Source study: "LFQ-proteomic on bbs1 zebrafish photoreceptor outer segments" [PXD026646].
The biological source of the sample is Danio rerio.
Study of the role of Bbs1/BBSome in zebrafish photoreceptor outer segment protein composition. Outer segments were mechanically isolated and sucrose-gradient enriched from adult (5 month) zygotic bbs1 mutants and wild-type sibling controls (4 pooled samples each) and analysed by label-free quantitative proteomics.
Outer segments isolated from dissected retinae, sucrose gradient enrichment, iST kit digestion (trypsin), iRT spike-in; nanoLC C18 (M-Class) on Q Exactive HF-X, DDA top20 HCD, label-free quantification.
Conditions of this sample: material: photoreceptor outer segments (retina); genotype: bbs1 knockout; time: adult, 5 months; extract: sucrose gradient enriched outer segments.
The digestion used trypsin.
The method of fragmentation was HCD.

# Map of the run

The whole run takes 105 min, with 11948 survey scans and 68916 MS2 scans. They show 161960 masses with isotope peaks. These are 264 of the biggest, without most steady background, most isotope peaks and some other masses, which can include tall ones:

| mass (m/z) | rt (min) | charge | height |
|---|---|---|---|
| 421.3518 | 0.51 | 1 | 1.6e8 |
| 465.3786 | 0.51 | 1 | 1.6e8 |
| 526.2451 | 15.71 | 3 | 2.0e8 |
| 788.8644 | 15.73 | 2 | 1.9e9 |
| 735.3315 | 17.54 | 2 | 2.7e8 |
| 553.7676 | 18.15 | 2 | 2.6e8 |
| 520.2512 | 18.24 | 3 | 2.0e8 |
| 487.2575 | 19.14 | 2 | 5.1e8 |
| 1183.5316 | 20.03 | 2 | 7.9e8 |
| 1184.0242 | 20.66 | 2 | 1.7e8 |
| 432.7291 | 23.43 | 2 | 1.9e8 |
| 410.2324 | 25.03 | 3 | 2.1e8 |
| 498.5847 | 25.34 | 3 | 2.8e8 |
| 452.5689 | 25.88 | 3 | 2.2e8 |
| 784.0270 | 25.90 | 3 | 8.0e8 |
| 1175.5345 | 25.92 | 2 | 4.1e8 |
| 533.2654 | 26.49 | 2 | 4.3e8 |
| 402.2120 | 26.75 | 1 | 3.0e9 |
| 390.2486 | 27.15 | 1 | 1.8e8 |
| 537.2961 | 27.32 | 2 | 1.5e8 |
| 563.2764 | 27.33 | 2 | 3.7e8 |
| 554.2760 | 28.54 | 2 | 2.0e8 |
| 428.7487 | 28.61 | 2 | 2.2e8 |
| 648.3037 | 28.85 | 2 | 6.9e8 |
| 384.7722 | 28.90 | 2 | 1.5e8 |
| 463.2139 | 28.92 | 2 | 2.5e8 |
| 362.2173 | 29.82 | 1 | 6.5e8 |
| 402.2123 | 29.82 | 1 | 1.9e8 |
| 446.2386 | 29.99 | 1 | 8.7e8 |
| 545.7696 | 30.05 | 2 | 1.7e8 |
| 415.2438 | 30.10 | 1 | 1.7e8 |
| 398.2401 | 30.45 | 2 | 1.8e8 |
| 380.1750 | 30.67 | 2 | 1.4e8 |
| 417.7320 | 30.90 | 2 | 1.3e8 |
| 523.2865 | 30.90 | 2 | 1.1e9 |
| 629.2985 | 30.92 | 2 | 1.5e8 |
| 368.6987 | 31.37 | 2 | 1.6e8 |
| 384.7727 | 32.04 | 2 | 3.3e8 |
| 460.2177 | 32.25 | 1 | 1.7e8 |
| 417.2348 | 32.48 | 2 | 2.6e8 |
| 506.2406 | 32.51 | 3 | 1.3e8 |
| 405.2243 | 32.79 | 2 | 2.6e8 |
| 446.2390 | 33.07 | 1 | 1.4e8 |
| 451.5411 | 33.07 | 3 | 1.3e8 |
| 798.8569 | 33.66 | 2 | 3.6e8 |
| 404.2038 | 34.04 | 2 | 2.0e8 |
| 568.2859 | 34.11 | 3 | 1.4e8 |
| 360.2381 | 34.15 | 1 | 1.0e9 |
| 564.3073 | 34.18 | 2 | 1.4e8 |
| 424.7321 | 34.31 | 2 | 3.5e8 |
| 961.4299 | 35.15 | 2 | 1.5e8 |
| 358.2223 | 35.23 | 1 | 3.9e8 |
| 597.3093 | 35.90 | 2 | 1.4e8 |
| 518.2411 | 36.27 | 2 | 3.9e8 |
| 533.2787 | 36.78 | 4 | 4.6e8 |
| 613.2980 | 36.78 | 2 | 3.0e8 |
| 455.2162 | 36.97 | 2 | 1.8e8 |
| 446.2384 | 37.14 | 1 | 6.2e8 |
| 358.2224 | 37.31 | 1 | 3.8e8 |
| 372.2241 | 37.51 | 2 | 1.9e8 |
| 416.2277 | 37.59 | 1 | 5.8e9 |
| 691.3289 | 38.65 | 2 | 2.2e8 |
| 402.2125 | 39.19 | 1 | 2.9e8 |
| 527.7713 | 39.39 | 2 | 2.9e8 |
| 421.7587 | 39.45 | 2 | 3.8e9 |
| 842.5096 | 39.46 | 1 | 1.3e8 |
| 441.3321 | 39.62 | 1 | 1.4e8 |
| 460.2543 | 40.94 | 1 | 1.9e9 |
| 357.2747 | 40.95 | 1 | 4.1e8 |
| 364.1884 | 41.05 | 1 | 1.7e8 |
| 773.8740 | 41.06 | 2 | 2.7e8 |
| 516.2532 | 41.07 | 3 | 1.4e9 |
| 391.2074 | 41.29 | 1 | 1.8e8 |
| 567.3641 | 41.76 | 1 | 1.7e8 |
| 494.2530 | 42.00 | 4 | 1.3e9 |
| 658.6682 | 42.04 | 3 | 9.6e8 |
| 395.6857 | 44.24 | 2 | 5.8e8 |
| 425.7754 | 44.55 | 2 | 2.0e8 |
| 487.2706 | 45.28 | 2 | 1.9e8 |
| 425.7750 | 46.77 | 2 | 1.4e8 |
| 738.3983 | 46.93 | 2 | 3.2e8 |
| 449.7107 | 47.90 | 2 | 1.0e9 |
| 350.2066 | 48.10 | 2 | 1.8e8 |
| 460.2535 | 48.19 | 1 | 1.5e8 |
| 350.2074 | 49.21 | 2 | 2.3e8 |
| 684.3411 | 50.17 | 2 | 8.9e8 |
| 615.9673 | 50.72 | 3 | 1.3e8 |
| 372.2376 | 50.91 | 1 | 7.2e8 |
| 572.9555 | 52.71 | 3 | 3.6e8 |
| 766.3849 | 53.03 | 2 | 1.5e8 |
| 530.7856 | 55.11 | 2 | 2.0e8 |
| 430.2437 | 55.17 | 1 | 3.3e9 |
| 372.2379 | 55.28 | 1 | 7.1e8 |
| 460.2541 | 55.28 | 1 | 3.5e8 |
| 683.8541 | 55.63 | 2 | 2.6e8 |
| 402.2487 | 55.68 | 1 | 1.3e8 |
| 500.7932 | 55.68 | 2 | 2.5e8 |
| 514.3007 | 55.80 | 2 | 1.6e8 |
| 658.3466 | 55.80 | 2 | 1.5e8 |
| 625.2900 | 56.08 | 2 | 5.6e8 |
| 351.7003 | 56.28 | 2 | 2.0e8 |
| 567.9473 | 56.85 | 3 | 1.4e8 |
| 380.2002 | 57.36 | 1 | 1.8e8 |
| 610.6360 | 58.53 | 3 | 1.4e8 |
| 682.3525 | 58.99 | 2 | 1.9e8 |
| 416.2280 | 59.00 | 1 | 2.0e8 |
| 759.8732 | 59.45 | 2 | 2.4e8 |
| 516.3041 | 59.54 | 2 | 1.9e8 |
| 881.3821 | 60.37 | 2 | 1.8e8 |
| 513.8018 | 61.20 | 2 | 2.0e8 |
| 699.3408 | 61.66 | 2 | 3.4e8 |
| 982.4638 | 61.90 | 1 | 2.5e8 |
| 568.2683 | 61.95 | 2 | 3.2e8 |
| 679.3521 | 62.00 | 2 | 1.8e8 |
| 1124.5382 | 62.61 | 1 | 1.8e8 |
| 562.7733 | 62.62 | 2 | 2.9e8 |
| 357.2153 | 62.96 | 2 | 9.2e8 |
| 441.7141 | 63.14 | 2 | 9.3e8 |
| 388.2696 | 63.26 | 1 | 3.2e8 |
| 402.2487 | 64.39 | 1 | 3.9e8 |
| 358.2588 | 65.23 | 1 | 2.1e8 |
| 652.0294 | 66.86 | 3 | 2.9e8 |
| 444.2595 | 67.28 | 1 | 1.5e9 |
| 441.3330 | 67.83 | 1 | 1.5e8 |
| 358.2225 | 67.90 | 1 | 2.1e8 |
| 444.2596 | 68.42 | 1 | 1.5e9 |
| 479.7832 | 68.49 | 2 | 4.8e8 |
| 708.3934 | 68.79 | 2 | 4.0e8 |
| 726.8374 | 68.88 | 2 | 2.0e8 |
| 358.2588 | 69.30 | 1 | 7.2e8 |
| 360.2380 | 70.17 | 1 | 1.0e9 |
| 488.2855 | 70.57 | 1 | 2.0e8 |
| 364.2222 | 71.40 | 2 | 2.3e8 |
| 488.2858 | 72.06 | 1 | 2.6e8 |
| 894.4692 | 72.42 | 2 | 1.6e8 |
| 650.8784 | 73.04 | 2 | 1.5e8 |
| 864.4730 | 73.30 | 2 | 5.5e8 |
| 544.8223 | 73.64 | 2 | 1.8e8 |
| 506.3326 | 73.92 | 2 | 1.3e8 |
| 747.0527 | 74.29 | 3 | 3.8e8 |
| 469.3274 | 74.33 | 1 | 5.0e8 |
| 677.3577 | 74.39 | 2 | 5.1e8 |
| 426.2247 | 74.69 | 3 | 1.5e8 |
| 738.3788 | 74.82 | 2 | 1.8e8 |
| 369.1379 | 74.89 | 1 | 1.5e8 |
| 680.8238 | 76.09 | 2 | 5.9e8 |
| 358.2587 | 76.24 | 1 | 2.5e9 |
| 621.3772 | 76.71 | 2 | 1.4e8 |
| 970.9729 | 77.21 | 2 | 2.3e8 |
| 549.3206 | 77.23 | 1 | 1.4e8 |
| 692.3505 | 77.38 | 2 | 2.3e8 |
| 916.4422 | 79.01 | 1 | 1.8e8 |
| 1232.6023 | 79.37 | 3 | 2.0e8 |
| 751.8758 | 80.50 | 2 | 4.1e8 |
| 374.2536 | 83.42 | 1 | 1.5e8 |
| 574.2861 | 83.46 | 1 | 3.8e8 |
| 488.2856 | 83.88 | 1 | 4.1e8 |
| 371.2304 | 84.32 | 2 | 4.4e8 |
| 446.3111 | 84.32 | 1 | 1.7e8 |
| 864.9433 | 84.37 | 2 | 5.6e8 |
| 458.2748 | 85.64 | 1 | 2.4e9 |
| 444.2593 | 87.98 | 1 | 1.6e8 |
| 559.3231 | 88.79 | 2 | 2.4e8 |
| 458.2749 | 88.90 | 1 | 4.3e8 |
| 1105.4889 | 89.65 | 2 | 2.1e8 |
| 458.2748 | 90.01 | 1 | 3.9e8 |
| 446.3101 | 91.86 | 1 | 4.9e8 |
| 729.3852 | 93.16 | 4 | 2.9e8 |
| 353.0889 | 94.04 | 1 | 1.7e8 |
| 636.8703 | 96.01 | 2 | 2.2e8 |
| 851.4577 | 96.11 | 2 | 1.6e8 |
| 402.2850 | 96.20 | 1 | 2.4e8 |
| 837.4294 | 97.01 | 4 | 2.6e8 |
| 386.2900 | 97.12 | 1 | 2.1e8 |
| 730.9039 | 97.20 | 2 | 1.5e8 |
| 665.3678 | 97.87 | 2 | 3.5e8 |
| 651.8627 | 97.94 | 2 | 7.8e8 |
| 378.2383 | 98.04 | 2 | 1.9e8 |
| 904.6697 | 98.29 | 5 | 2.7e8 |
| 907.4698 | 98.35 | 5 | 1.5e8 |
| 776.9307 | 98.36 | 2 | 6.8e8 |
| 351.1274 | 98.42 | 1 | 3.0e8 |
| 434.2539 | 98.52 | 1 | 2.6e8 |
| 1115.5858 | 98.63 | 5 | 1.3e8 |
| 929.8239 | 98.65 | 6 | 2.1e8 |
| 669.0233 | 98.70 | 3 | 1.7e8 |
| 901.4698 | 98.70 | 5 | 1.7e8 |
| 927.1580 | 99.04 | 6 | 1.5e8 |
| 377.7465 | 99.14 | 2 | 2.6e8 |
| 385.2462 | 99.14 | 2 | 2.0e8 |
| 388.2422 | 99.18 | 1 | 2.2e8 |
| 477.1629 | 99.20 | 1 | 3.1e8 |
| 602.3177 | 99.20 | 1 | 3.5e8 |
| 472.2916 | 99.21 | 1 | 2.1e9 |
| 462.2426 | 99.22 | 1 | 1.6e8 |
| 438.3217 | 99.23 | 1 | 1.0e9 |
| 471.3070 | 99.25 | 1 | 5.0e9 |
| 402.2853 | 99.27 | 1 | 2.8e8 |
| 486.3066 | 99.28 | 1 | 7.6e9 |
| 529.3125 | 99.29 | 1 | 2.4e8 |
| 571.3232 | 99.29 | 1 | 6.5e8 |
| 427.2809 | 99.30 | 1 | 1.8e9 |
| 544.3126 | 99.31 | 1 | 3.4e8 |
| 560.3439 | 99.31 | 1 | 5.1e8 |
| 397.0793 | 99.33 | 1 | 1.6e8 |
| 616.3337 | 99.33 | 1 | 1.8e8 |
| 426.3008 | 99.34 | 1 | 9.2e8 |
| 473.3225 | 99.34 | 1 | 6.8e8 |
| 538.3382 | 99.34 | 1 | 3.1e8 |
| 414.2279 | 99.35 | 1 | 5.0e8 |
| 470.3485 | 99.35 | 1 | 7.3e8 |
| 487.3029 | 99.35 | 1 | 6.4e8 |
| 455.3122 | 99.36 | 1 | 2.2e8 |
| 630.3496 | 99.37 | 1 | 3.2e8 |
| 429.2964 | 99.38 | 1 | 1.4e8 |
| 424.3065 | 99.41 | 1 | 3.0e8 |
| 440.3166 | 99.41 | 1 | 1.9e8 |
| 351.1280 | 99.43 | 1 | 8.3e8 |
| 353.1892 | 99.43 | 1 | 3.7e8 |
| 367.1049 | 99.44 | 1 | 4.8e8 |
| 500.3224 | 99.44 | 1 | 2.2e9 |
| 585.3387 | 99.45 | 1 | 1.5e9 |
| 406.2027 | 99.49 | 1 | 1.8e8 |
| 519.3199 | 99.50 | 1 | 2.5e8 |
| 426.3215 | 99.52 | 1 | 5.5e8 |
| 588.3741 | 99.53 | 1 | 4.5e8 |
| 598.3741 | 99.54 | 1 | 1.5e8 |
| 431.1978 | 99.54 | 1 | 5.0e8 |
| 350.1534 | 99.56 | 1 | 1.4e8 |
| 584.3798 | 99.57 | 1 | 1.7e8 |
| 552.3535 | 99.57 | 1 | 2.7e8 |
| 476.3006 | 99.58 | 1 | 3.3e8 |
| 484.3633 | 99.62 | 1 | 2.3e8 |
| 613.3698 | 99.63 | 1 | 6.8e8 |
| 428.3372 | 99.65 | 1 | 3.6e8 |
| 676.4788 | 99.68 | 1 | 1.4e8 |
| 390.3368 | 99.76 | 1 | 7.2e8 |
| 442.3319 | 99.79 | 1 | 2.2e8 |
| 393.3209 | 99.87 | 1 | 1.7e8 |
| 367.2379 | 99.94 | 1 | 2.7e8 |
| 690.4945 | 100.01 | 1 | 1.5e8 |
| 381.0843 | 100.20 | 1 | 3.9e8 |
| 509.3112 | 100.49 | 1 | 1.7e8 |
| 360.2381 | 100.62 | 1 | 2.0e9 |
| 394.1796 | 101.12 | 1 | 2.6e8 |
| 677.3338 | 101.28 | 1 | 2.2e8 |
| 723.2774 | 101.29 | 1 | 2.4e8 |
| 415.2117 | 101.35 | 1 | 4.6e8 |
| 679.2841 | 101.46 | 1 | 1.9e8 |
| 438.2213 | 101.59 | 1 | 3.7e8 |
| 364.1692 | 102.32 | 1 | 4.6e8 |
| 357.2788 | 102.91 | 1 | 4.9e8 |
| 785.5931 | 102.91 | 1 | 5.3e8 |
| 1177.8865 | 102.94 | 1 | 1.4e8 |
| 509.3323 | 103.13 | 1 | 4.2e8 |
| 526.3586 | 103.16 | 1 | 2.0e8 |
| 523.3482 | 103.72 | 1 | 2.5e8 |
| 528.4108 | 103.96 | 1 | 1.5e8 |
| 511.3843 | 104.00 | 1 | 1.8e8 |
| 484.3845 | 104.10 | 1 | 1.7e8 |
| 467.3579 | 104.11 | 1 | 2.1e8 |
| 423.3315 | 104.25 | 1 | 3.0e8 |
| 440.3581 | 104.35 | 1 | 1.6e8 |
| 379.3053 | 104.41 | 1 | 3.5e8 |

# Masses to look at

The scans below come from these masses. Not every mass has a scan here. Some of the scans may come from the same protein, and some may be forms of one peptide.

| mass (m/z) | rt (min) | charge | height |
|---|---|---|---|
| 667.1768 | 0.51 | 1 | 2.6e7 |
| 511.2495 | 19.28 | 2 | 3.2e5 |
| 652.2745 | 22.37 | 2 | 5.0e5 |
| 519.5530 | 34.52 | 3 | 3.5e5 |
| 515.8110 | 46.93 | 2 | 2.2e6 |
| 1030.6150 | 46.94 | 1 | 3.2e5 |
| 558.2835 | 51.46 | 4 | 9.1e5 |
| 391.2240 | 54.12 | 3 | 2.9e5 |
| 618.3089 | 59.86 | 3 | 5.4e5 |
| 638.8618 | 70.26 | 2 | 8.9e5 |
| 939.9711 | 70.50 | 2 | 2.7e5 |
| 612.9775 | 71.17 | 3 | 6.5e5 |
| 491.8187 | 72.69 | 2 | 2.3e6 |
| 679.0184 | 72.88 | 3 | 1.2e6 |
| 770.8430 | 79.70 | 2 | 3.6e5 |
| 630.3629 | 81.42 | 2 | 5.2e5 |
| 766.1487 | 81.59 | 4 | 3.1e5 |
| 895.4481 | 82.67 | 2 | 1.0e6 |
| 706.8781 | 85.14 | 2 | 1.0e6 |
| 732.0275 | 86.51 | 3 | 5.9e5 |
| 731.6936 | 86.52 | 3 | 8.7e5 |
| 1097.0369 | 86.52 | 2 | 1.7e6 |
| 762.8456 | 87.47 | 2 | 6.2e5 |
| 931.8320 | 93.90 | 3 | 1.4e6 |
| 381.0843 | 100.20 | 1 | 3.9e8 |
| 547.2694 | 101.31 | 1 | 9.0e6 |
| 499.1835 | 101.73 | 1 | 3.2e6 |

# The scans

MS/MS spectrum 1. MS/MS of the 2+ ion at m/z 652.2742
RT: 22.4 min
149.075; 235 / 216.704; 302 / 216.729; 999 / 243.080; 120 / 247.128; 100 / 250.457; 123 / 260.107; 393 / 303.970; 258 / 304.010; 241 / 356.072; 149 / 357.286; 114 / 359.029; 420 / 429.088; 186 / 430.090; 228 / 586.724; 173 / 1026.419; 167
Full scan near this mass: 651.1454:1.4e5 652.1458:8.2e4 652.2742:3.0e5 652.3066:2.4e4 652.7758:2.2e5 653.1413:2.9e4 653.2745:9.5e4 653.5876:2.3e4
Best match: MQQQM[Oxidation]HEQDL
Est. probability: 90%
Not ruled out: -
From: Septin (septin5b, A0A8M9PTI3)
Marked peaks: 243.080 -> b2-NH3, 247.128 -> y2, 260.107 -> b2, 586.724 -> b9²⁺, 1026.419 -> y8-H2O

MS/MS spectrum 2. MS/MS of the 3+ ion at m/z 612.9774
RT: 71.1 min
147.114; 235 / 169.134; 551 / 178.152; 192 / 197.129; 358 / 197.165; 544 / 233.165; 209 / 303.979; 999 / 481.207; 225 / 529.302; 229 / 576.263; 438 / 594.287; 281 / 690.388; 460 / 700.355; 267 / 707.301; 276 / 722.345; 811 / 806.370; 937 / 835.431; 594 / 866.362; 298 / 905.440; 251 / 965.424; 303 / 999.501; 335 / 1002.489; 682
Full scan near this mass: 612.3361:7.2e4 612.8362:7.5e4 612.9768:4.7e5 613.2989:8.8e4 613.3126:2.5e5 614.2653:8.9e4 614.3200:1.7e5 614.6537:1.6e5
Best match: EVHDIQIPVVMDENAK
Est. probability: 99%
Not ruled out: -
From: Uncharacterized protein isoform X1 (si:ch211-113g11.6, A0AC58HGW0)
Marked peaks: 147.114 -> y1, 169.134 -> int PV-CO, 197.129 -> int PV, 481.207 -> b4, 576.263 -> y5, 594.287 -> b5, 707.301 -> y6, 722.345 -> b6, 806.370 -> y7, 835.431 -> b7, 905.440 -> y8, 1002.489 -> y9

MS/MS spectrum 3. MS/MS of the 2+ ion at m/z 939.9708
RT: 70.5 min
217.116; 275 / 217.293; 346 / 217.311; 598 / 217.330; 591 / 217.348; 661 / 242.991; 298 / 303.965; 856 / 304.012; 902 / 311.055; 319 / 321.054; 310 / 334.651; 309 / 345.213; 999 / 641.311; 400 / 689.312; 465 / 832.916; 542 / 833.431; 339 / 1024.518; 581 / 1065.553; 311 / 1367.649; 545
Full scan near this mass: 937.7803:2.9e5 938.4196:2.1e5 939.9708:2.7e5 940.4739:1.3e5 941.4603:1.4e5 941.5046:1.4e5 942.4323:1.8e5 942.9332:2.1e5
Best match: VDPSLLDDPDEGPALPTK
Est. probability: 60%
Not ruled out: -
From: Protein RER1 (rer1, Q6PE45), if the peptide is right
Marked peaks: 345.213 -> y3, 641.311 -> int PSLLDD, 832.916 -> y16²⁺, 1024.518 -> y10, 1367.649 -> y13

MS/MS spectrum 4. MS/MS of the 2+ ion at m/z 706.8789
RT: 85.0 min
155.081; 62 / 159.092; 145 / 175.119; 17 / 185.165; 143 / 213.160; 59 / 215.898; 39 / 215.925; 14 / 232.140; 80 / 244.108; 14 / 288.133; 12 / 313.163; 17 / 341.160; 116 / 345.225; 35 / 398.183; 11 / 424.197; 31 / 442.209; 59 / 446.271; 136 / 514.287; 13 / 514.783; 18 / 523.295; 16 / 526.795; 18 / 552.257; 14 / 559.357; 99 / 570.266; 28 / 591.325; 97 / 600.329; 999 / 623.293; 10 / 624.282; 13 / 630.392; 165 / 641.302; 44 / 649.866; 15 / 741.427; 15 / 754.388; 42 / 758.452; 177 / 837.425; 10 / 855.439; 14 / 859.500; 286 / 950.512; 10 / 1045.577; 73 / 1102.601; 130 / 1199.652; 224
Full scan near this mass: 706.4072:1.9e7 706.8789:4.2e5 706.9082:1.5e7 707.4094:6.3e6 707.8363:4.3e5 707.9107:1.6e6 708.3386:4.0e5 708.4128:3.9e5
Best match: NVPENVKVKDDR
Est. probability: 55%
Not ruled out: -
From: Ras-related protein Rab-12 (rab44, A0A8N7T7A2), if the peptide is right
Marked peaks: 175.119 -> y1, 591.325 -> y10-H2O²⁺, 600.329 -> y10²⁺, 649.866 -> y11²⁺, 859.500 -> y7, 1102.601 -> y9, 1199.652 -> y10

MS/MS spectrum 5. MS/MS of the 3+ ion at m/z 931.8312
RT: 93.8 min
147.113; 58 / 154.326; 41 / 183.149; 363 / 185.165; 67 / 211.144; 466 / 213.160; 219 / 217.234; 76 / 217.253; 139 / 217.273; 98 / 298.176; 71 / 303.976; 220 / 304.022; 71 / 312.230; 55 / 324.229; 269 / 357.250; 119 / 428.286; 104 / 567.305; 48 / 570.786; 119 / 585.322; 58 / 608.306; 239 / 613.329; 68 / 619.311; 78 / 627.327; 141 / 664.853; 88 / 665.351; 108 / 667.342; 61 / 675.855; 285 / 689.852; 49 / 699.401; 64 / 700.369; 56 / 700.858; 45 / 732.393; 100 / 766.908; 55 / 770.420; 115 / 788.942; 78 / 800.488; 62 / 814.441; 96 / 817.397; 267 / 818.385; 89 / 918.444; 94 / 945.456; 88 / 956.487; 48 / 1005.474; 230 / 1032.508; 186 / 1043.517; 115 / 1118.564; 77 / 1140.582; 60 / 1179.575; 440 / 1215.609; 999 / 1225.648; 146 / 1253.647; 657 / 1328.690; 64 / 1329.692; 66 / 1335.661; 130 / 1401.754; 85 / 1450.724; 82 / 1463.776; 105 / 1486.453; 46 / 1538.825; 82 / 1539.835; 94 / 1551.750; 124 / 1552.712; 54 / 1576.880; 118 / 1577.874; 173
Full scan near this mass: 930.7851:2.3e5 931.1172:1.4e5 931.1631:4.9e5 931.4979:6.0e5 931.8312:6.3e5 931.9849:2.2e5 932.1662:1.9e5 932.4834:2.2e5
Best match: LTQDNRVESPIPILPLSTPDVETEK as its M+2 isotope
Est. probability: 99%
Not ruled out: -
From: Septin (septin5b, A0A8M9PTI3)
Marked peaks: 147.113 -> y1, 183.149 -> int PI-CO, 211.144 -> int PI, 298.176 -> int SPI, 324.229 -> int IPI, 570.786 -> b10²⁺, 608.306 -> y11²⁺, 627.327 -> b11²⁺, 664.853 -> y12²⁺, 665.351 -> y12²⁺ M+1, 667.342 -> b12-NH3²⁺, 675.855 -> b12²⁺, 732.393 -> b13²⁺, 788.942 -> b14²⁺, 817.397 -> y7, 918.444 -> y8, 956.487 -> b8, 1005.474 -> y9, 1043.517 -> b9, 1118.564 -> y10, 1140.582 -> b10, 1215.609 -> y11, 1225.648 -> a11, 1253.647 -> b11, 1328.690 -> y12, 1329.692 -> y12 M+1, 1463.776 -> b13, 1538.825 -> y14, 1539.835 -> y14 M+1, 1576.880 -> b14, 1577.874 -> b14 M+1

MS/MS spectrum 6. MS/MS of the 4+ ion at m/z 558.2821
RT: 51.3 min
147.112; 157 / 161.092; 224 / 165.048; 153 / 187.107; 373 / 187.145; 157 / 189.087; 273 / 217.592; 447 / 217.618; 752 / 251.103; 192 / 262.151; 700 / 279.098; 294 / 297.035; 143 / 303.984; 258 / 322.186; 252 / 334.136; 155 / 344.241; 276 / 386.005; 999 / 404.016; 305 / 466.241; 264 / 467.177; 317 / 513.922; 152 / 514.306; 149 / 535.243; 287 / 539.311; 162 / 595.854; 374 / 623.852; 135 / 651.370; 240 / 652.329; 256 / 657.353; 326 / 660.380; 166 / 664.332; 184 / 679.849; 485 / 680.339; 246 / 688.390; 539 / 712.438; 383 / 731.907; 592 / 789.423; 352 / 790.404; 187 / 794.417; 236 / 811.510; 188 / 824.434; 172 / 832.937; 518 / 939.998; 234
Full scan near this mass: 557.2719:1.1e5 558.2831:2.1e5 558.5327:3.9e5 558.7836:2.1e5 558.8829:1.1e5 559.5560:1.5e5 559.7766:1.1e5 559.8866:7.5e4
Best match: TSYDVSDSGQLEHVVVNRPK
Est. probability: 99%
Not ruled out: -
From: ATP-dependent 6-phosphofructokinase (pfkpa, A0AB32TIC1)
Marked peaks: 147.112 -> y1, 161.092 -> a2, 189.087 -> b2, 334.136 -> b3-H2O, 467.177 -> b4, 514.306 -> y4, 539.311 -> y9²⁺, 595.854 -> y10²⁺, 651.370 -> y11-NH3²⁺, 688.390 -> y12²⁺, 712.438 -> y6, 731.907 -> y13²⁺, 789.423 -> y14²⁺, 811.510 -> y7, 824.434 -> y15-NH3²⁺, 832.937 -> y15²⁺

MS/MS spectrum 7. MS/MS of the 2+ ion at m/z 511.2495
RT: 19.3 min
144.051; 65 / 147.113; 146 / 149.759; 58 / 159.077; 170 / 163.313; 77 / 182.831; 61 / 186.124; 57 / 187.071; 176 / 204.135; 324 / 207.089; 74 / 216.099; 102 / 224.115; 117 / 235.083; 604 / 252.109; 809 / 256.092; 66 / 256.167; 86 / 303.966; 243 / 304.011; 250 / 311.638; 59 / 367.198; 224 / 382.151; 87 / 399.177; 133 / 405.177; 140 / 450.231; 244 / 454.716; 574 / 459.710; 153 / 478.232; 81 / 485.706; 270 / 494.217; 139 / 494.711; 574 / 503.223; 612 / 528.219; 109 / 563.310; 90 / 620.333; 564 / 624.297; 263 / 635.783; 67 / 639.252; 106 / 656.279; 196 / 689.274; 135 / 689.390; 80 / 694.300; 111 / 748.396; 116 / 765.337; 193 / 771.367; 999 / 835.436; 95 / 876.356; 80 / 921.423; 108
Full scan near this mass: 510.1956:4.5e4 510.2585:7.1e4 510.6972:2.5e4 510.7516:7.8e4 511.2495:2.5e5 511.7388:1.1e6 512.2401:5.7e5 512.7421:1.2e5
Best match: DASQGLTSSR
Est. probability: 95%
Not ruled out: -
From: Transmembrane protein 126A (tmem126a, A0A2R8QM83)
Marked peaks: 159.077 -> a2, 187.071 -> b2, 256.092 -> b3-H2O, 450.231 -> y4, 563.310 -> y5, 620.333 -> y6, 656.279 -> b7-NH3, 748.396 -> y7, 835.436 -> y8

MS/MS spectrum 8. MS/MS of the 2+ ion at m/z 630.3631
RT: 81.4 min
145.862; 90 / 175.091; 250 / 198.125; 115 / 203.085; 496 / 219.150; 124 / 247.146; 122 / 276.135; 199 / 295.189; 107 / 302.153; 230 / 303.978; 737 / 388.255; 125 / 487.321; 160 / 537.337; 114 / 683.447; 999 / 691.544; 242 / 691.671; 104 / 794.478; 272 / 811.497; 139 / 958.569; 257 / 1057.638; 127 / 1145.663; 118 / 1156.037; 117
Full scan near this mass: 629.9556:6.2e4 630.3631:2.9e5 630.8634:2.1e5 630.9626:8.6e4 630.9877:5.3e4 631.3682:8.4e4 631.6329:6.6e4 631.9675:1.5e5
Best match: AMVFQPVVQLK
Est. probability: 99%
Not ruled out: -
From: ATP-dependent 6-phosphofructokinase (pfkpa, A0AB32TIC1)
Marked peaks: 175.091 -> a2, 203.085 -> b2, 276.135 -> int FQ, 302.153 -> b3, 388.255 -> y3, 487.321 -> y4, 537.337 -> int PVVQL, 683.447 -> y6, 794.478 -> y7-NH3, 811.497 -> y7, 958.569 -> y8, 1057.638 -> y9

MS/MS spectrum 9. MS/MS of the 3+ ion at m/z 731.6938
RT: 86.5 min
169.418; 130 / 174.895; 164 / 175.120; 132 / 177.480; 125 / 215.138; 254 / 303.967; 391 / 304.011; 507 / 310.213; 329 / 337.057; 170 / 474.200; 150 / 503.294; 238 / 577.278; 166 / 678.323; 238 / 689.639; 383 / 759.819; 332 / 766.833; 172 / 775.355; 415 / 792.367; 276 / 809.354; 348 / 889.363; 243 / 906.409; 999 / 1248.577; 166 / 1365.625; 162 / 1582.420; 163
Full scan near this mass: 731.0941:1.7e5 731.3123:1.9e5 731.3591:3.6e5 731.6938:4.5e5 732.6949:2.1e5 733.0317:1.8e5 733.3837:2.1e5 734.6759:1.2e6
Best match: LTIVDTPGFGDAVNNTESWR as its M+1 isotope
Est. probability: 90%
Not ruled out: -
From: Septin (septin5b, A0A8M9PTI3)
Marked peaks: 175.120 -> y1, 215.138 -> b2, 310.213 -> b3-H2O, 474.200 -> int PGFGD, 577.278 -> y4, 678.323 -> y5, 766.833 -> y14-NH3²⁺, 775.355 -> y14²⁺, 792.367 -> y6, 889.363 -> y7-NH3, 906.409 -> y7, 1248.577 -> y11

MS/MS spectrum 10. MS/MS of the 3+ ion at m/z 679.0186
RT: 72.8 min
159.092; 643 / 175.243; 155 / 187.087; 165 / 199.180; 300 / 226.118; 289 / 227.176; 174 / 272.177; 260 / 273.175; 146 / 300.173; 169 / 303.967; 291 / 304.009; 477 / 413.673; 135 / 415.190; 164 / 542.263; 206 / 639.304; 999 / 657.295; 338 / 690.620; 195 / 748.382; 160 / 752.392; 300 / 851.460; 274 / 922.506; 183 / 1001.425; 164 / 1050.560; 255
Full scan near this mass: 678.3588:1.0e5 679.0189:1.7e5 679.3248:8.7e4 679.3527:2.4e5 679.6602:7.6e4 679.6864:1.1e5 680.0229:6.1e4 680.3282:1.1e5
Best match: WLQNPQFAGAAVIPHEEK
Est. probability: 90%
Not ruled out: -
From: Uncharacterized protein isoform X1 (si:ch211-113g11.6, A0AC58HGW0)
Marked peaks: 159.092 -> imm. W, 226.118 -> int PQ, 272.177 -> a2, 300.173 -> b2, 542.263 -> b4, 639.304 -> y5, 752.392 -> y6, 851.460 -> y7, 922.506 -> y8, 1050.560 -> y10

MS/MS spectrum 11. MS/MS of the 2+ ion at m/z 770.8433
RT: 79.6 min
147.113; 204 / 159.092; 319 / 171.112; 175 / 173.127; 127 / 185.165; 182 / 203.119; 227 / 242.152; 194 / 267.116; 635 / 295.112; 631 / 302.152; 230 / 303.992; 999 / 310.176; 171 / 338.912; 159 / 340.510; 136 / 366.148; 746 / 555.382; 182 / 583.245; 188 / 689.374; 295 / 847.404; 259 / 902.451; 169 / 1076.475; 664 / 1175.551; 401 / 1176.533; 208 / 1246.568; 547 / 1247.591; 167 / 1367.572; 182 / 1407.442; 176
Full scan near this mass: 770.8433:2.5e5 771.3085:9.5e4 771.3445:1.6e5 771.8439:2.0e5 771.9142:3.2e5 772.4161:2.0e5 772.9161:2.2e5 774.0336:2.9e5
Best match: M[Oxidation]FAVNDGFEGFYK
Est. probability: 99%
Not ruled out: -
From: ATP-dependent 6-phosphofructokinase (pfkpa, A0AB32TIC1)
Marked peaks: 147.113 -> y1, 171.112 -> int AV, 267.116 -> a2, 295.112 -> b2, 302.152 -> b3-CH4SO, 310.176 -> y2, 366.148 -> b3, 847.404 -> y7, 1076.475 -> y9, 1175.551 -> y10, 1246.568 -> y11

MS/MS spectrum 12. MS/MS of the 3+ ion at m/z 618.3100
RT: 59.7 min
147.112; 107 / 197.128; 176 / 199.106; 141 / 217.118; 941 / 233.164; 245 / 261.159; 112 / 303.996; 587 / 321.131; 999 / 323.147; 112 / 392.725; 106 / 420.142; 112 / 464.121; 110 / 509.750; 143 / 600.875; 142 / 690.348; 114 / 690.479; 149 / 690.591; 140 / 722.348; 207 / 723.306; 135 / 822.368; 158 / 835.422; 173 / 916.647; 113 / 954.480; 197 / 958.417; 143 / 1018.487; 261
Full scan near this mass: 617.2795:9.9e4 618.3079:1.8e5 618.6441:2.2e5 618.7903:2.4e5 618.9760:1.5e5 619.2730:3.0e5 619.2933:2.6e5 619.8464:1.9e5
Against scan 2, this peptide measures about 16.00 Da heavier. The peaks in common include that scan's b6, b7 and y1. Shifted by that mass: that scan's y6 to 723.306, y7 to 822.368, y9 to 1018.487.
Best match: EVHDIQIPVVM[Oxidation]DENAK
Est. probability: 90%
Not ruled out: -
From: Uncharacterized protein isoform X1 (si:ch211-113g11.6, A0AC58HGW0)
Marked peaks: 147.112 -> y1, 509.750 -> y9²⁺, 722.348 -> b6, 723.306 -> y6, 822.368 -> y7, 835.422 -> b7, 1018.487 -> y9

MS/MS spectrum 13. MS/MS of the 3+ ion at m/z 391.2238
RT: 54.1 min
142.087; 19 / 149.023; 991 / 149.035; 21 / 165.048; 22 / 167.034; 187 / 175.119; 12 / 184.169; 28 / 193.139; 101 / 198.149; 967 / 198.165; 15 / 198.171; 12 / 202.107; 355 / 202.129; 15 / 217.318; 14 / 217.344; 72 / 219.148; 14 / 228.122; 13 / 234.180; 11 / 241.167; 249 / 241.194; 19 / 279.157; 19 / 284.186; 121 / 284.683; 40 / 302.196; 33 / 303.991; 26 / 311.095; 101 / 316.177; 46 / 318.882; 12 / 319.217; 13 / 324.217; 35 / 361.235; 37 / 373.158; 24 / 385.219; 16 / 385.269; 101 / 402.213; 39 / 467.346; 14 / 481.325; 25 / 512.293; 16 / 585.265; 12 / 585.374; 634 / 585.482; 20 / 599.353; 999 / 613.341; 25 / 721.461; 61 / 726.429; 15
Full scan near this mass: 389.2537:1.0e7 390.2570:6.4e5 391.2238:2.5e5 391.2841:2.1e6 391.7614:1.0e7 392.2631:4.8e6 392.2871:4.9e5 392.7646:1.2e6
Best match: QAFVLTSHLR
Est. probability: 50%
Not ruled out: -
From: Uncharacterized protein isoform X1 (si:ch211-113g11.6, A0AC58HGW0), if the peptide is right
Marked peaks: 175.119 -> y1, 385.219 -> precursor-H2O³⁺, 512.293 -> y4, 613.341 -> y5, 726.429 -> y6

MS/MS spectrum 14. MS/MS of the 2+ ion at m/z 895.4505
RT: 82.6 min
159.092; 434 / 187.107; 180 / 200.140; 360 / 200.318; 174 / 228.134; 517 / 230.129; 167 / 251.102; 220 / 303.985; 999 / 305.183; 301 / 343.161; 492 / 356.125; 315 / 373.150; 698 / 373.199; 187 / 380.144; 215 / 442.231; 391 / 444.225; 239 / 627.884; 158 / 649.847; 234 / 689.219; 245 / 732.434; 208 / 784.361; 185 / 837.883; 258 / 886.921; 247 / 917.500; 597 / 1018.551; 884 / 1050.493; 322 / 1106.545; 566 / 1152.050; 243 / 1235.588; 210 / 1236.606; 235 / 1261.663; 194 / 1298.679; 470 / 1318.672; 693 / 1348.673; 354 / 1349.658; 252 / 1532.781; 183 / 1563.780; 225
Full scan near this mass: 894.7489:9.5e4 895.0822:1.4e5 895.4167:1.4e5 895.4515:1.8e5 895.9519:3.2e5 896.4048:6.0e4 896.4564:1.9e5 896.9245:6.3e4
Best match: WADVGGWTGQGGSLLGTK
Est. probability: 90%
Not ruled out: -
From: ATP-dependent 6-phosphofructokinase (pfkpa, A0AB32TIC1)
Marked peaks: 159.092 -> imm. W, 230.129 -> a2, 305.183 -> y3, 343.161 -> int ADVG, 373.150 -> b3, 732.434 -> y8, 886.921 -> precursor-NH3²⁺, 917.500 -> y10, 1018.551 -> y11, 1261.663 -> y13, 1318.672 -> y14, 1532.781 -> y16

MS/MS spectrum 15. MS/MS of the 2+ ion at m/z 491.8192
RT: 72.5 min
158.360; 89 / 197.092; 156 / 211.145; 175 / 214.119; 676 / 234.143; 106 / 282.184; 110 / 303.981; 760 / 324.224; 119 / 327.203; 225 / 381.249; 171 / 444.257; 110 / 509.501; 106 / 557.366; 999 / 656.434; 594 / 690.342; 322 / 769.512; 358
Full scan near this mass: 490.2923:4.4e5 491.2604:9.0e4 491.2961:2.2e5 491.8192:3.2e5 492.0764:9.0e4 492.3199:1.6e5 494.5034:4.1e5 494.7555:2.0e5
Best match: VNIVPLISK
Est. probability: 99%
Not ruled out: -
From: Septin (septin5b, A0A8M9PTI3)
Marked peaks: 197.092 -> b2-NH3, 211.145 -> int PL, 214.119 -> b2, 234.143 -> y2, 327.203 -> b3, 557.366 -> y5, 656.434 -> y6, 769.512 -> y7

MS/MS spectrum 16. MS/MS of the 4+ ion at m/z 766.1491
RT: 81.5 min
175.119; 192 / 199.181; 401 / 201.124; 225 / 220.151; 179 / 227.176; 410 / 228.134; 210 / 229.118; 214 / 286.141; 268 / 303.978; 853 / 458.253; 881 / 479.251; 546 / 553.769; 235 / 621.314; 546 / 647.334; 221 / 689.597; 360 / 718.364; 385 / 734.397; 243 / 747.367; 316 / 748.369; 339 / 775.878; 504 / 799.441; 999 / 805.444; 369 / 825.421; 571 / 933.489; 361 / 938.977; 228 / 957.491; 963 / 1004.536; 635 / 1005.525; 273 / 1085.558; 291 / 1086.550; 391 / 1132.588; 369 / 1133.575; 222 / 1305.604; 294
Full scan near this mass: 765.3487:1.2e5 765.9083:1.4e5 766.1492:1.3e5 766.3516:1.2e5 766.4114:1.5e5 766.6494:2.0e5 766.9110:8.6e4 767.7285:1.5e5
Best match: KPESELPHSNFNVAVLNVGAPAAGMNAAVR as its M+1 isotope
Est. probability: 90%
Not ruled out: -
From: ATP-dependent 6-phosphofructokinase (pfkpa, A0AB32TIC1)
Marked peaks: 175.119 -> y1, 228.134 -> int VGA, 286.141 -> b5²⁺, 479.251 -> y10²⁺, 718.364 -> y7, 734.397 -> b21³⁺, 775.878 -> b14²⁺, 825.421 -> b15²⁺, 938.977 -> b17²⁺, 957.491 -> y10, 1085.558 -> y12

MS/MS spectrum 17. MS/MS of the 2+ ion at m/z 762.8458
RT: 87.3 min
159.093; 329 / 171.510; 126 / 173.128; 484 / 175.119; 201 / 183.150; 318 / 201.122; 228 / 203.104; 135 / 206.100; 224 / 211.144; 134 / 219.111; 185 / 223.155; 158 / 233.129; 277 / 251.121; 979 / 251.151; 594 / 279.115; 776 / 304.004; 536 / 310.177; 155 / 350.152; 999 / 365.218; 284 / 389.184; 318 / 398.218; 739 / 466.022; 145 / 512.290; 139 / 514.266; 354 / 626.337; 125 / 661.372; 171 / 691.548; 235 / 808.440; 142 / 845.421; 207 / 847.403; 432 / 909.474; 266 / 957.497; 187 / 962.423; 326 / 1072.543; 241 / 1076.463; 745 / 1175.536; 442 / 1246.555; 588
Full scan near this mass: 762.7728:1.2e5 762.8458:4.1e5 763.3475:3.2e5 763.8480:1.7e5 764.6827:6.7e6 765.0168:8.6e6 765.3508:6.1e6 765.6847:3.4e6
Relative to scan 11, the neutral mass is about 15.99 Da lighter. Recurring here: scan 11's y2, y7, y9, y10 and y11. Moved by the same mass: scan 11's b2 to 279.115, b3 to 350.152.
Best match: MFAVNDGFEGFYK
Est. probability: 99%
Not ruled out: -
From: ATP-dependent 6-phosphofructokinase (pfkpa, A0AB32TIC1)
Marked peaks: 219.111 -> int FA, 251.121 -> a2, 279.115 -> b2, 310.177 -> y2, 350.152 -> b3, 514.266 -> y4, 847.403 -> y7, 962.423 -> y8, 1076.463 -> y9, 1175.536 -> y10, 1246.555 -> y11

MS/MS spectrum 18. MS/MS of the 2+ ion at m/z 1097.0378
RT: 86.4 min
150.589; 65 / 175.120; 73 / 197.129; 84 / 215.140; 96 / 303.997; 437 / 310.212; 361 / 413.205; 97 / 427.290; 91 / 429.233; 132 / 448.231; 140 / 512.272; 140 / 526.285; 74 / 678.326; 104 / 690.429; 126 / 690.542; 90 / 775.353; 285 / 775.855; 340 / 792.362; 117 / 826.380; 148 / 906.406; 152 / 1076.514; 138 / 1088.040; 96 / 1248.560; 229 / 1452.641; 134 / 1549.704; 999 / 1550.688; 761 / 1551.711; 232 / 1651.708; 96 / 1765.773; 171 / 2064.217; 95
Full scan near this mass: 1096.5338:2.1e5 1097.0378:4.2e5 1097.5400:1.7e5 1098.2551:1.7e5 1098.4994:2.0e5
Best match: LTIVDTPGFGDAVNNTESWR as its M+1 isotope
Est. probability: 99%
Not ruled out: -
From: Septin (septin5b, A0A8M9PTI3)
Marked peaks: 175.120 -> y1, 197.129 -> b2-H2O, 215.140 -> b2, 310.212 -> b3-H2O, 413.205 -> int VDTP, 427.290 -> b4, 429.233 -> int TIVD, 448.231 -> y3, 678.326 -> y5, 775.353 -> y14²⁺, 775.855 -> y14²⁺ M+1, 792.362 -> y6, 906.406 -> y7, 1076.514 -> y9, 1248.560 -> y11, 1452.641 -> y13, 1549.704 -> y14, 1765.773 -> y16

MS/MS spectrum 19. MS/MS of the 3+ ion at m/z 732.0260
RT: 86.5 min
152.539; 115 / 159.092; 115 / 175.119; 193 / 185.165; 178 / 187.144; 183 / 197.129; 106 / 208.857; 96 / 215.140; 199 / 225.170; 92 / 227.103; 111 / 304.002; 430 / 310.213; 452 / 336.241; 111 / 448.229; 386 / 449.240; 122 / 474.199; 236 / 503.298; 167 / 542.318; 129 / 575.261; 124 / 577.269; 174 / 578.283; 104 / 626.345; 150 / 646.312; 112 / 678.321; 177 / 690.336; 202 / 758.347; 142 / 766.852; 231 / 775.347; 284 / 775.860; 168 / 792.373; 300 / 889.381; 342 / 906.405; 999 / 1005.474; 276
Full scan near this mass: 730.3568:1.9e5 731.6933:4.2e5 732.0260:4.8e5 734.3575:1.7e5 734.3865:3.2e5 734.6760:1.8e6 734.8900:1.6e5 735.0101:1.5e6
Best match: LTIVDTPGFGDAVNNTESWR as its M+2 isotope
Est. probability: 99%
Not ruled out: -
From: Septin (septin5b, A0A8M9PTI3)
Marked peaks: 159.092 -> imm. W, 175.119 -> y1, 187.144 -> a2, 197.129 -> b2-H2O, 215.140 -> b2, 310.213 -> b3-H2O, 448.229 -> y3, 474.199 -> int PGFGD, 542.318 -> b5, 577.269 -> y4, 678.321 -> y5, 766.852 -> y14-NH3²⁺, 775.347 -> y14²⁺, 792.373 -> y6, 889.381 -> y7-NH3, 906.405 -> y7, 1005.474 -> y8

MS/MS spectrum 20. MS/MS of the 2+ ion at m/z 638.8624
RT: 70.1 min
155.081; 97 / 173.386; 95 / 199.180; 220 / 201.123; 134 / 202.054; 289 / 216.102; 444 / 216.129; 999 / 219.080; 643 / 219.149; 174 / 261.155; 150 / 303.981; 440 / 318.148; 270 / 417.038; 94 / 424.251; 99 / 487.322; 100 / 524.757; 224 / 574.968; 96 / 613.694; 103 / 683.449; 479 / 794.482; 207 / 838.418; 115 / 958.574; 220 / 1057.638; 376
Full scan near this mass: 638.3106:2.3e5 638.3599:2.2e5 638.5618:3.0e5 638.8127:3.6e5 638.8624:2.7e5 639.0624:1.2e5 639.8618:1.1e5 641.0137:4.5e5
Best match: AM[Oxidation]VFQPVVQLK as its M+1 isotope
Est. probability: 90%
Not ruled out: -
From: ATP-dependent 6-phosphofructokinase (pfkpa, A0AB32TIC1)
Marked peaks: 155.081 -> b2-CH4SO, 219.080 -> b2, 318.148 -> b3, 487.322 -> y4, 683.449 -> y6, 794.482 -> y7-NH3, 958.574 -> y8, 1057.638 -> y9

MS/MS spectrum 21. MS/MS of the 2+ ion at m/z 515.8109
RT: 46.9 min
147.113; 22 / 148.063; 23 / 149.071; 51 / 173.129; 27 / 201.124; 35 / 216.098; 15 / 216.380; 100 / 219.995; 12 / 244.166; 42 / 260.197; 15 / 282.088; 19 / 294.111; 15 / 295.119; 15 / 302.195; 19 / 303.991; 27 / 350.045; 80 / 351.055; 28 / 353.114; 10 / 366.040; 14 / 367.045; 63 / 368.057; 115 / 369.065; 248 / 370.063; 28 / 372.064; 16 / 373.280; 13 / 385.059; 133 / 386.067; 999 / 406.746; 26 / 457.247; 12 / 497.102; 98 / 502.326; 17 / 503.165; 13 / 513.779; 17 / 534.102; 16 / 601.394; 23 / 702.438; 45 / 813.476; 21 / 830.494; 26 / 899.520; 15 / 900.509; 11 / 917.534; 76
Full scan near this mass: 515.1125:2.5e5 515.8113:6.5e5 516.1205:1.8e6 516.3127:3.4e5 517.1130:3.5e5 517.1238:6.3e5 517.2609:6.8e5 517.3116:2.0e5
Best match: ISQTVEIIK
Est. probability: 90%
Not ruled out: -
From: Septin (septin5b, A0A8M9PTI3)
Marked peaks: 147.113 -> y1, 173.129 -> a2, 201.124 -> b2, 260.197 -> y2, 373.280 -> y3, 406.746 -> y7-H2O²⁺, 502.326 -> y4, 601.394 -> y5, 702.438 -> y6, 813.476 -> y7-NH3, 830.494 -> y7, 899.520 -> y8-H2O, 900.509 -> y8-NH3, 917.534 -> y8

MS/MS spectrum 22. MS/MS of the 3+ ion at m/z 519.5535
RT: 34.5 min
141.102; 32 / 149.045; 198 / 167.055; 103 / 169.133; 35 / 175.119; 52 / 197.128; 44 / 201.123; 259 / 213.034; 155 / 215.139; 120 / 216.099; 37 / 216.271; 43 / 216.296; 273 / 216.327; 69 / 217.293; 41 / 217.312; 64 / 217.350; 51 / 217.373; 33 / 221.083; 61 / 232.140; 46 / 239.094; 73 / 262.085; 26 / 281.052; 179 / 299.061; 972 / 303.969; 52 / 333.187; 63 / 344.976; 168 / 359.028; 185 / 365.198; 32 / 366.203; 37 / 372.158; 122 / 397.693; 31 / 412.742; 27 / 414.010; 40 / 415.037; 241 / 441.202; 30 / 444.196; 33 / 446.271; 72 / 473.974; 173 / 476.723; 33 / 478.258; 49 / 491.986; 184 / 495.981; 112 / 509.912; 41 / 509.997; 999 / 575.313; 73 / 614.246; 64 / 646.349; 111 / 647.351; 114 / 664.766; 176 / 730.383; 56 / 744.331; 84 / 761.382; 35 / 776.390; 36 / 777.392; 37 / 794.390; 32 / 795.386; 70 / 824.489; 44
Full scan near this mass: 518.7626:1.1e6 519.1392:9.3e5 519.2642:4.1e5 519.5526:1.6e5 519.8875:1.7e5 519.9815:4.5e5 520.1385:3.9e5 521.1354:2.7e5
Best match: DITC[Carbamidomethyl]DAHYENYR
Est. probability: 85%
Not ruled out: -
From: Septin (septin5b, A0A8M9PTI3)
Marked peaks: 175.119 -> y1, 201.123 -> a2, 441.202 -> y6²⁺, 476.723 -> y7²⁺, 614.246 -> y9²⁺, 664.766 -> y10²⁺, 744.331 -> y5
Probably co-isolated: EIM[Oxidation]AELTGR/2 at m/z 518.26, with 232.140 -> y2, 333.187 -> y3, 446.271 -> y4, 575.313 -> y5, 646.349 -> y6

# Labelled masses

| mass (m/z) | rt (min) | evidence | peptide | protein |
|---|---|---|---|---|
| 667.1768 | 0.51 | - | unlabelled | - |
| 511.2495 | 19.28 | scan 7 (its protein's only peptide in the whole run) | DASQGLTSSR | tmem126a (rests on one peptide) |
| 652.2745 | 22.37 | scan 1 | MQQQM[Oxidation]HEQDL | septin5b |
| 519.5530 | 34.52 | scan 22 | DITC[Carbamidomethyl]DAHYENYR | septin5b |
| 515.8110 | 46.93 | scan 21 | ISQTVEIIK | septin5b |
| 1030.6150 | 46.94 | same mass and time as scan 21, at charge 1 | ISQTVEIIK | septin5b |
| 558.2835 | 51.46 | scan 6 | TSYDVSDSGQLEHVVVNRPK | pfkpa |
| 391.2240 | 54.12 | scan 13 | QAFVLTSHLR (uncertain) | si:ch211-113g11.6, if the peptide is right |
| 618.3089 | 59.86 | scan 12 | EVHDIQIPVVM[Oxidation]DENAK | si:ch211-113g11.6 |
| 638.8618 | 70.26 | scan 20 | AM[Oxidation]VFQPVVQLK as its M+1 isotope | pfkpa |
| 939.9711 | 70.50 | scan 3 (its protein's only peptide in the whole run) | VDPSLLDDPDEGPALPTK (uncertain) | rer1, if the peptide is right (rests on one peptide) |
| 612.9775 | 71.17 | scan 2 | EVHDIQIPVVMDENAK | si:ch211-113g11.6 |
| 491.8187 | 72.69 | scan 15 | VNIVPLISK | septin5b |
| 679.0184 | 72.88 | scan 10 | WLQNPQFAGAAVIPHEEK | si:ch211-113g11.6 |
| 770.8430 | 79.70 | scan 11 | M[Oxidation]FAVNDGFEGFYK | pfkpa |
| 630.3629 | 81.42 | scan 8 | AMVFQPVVQLK | pfkpa |
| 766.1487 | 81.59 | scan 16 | KPESELPHSNFNVAVLNVGAPAAGMNAAVR as its M+1 isotope | pfkpa |
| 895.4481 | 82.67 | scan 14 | WADVGGWTGQGGSLLGTK | pfkpa |
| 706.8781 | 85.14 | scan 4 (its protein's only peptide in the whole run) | NVPENVKVKDDR (uncertain) | rab44, if the peptide is right (rests on one peptide) |
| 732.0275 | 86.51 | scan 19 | LTIVDTPGFGDAVNNTESWR as its M+2 isotope | septin5b |
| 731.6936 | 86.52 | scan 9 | LTIVDTPGFGDAVNNTESWR as its M+1 isotope | septin5b |
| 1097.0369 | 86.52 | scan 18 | LTIVDTPGFGDAVNNTESWR as its M+1 isotope | septin5b |
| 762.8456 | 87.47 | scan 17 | MFAVNDGFEGFYK | pfkpa |
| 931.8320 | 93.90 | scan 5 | LTQDNRVESPIPILPLSTPDVETEK as its M+2 isotope | septin5b |
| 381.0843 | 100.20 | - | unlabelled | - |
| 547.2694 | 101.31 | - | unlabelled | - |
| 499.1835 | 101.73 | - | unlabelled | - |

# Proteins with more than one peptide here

- Scans 1, 5, 9, 15, 18, 19, 21 and 22: 6 peptides of Septin (septin5b, A0A8M9PTI3). These scans cover residues 80-88, 102-121, 180-188, 295-306, 318-342 and 361-370 of its 370 residues.
- Scans 2, 10 and 12: 2 peptides of Uncharacterized protein isoform X1 (si:ch211-113g11.6, A0AC58HGW0). These scans cover residues 68-83 and 192-209 of its 632 residues. Scan 13 may belong here too.
- Scans 6, 8, 11, 14, 16, 17 and 20: 5 peptides of ATP-dependent 6-phosphofructokinase (pfkpa, A0AB32TIC1). These scans cover residues 394-423, 436-448, 456-473, 771-781 and 811-830 of its 838 residues.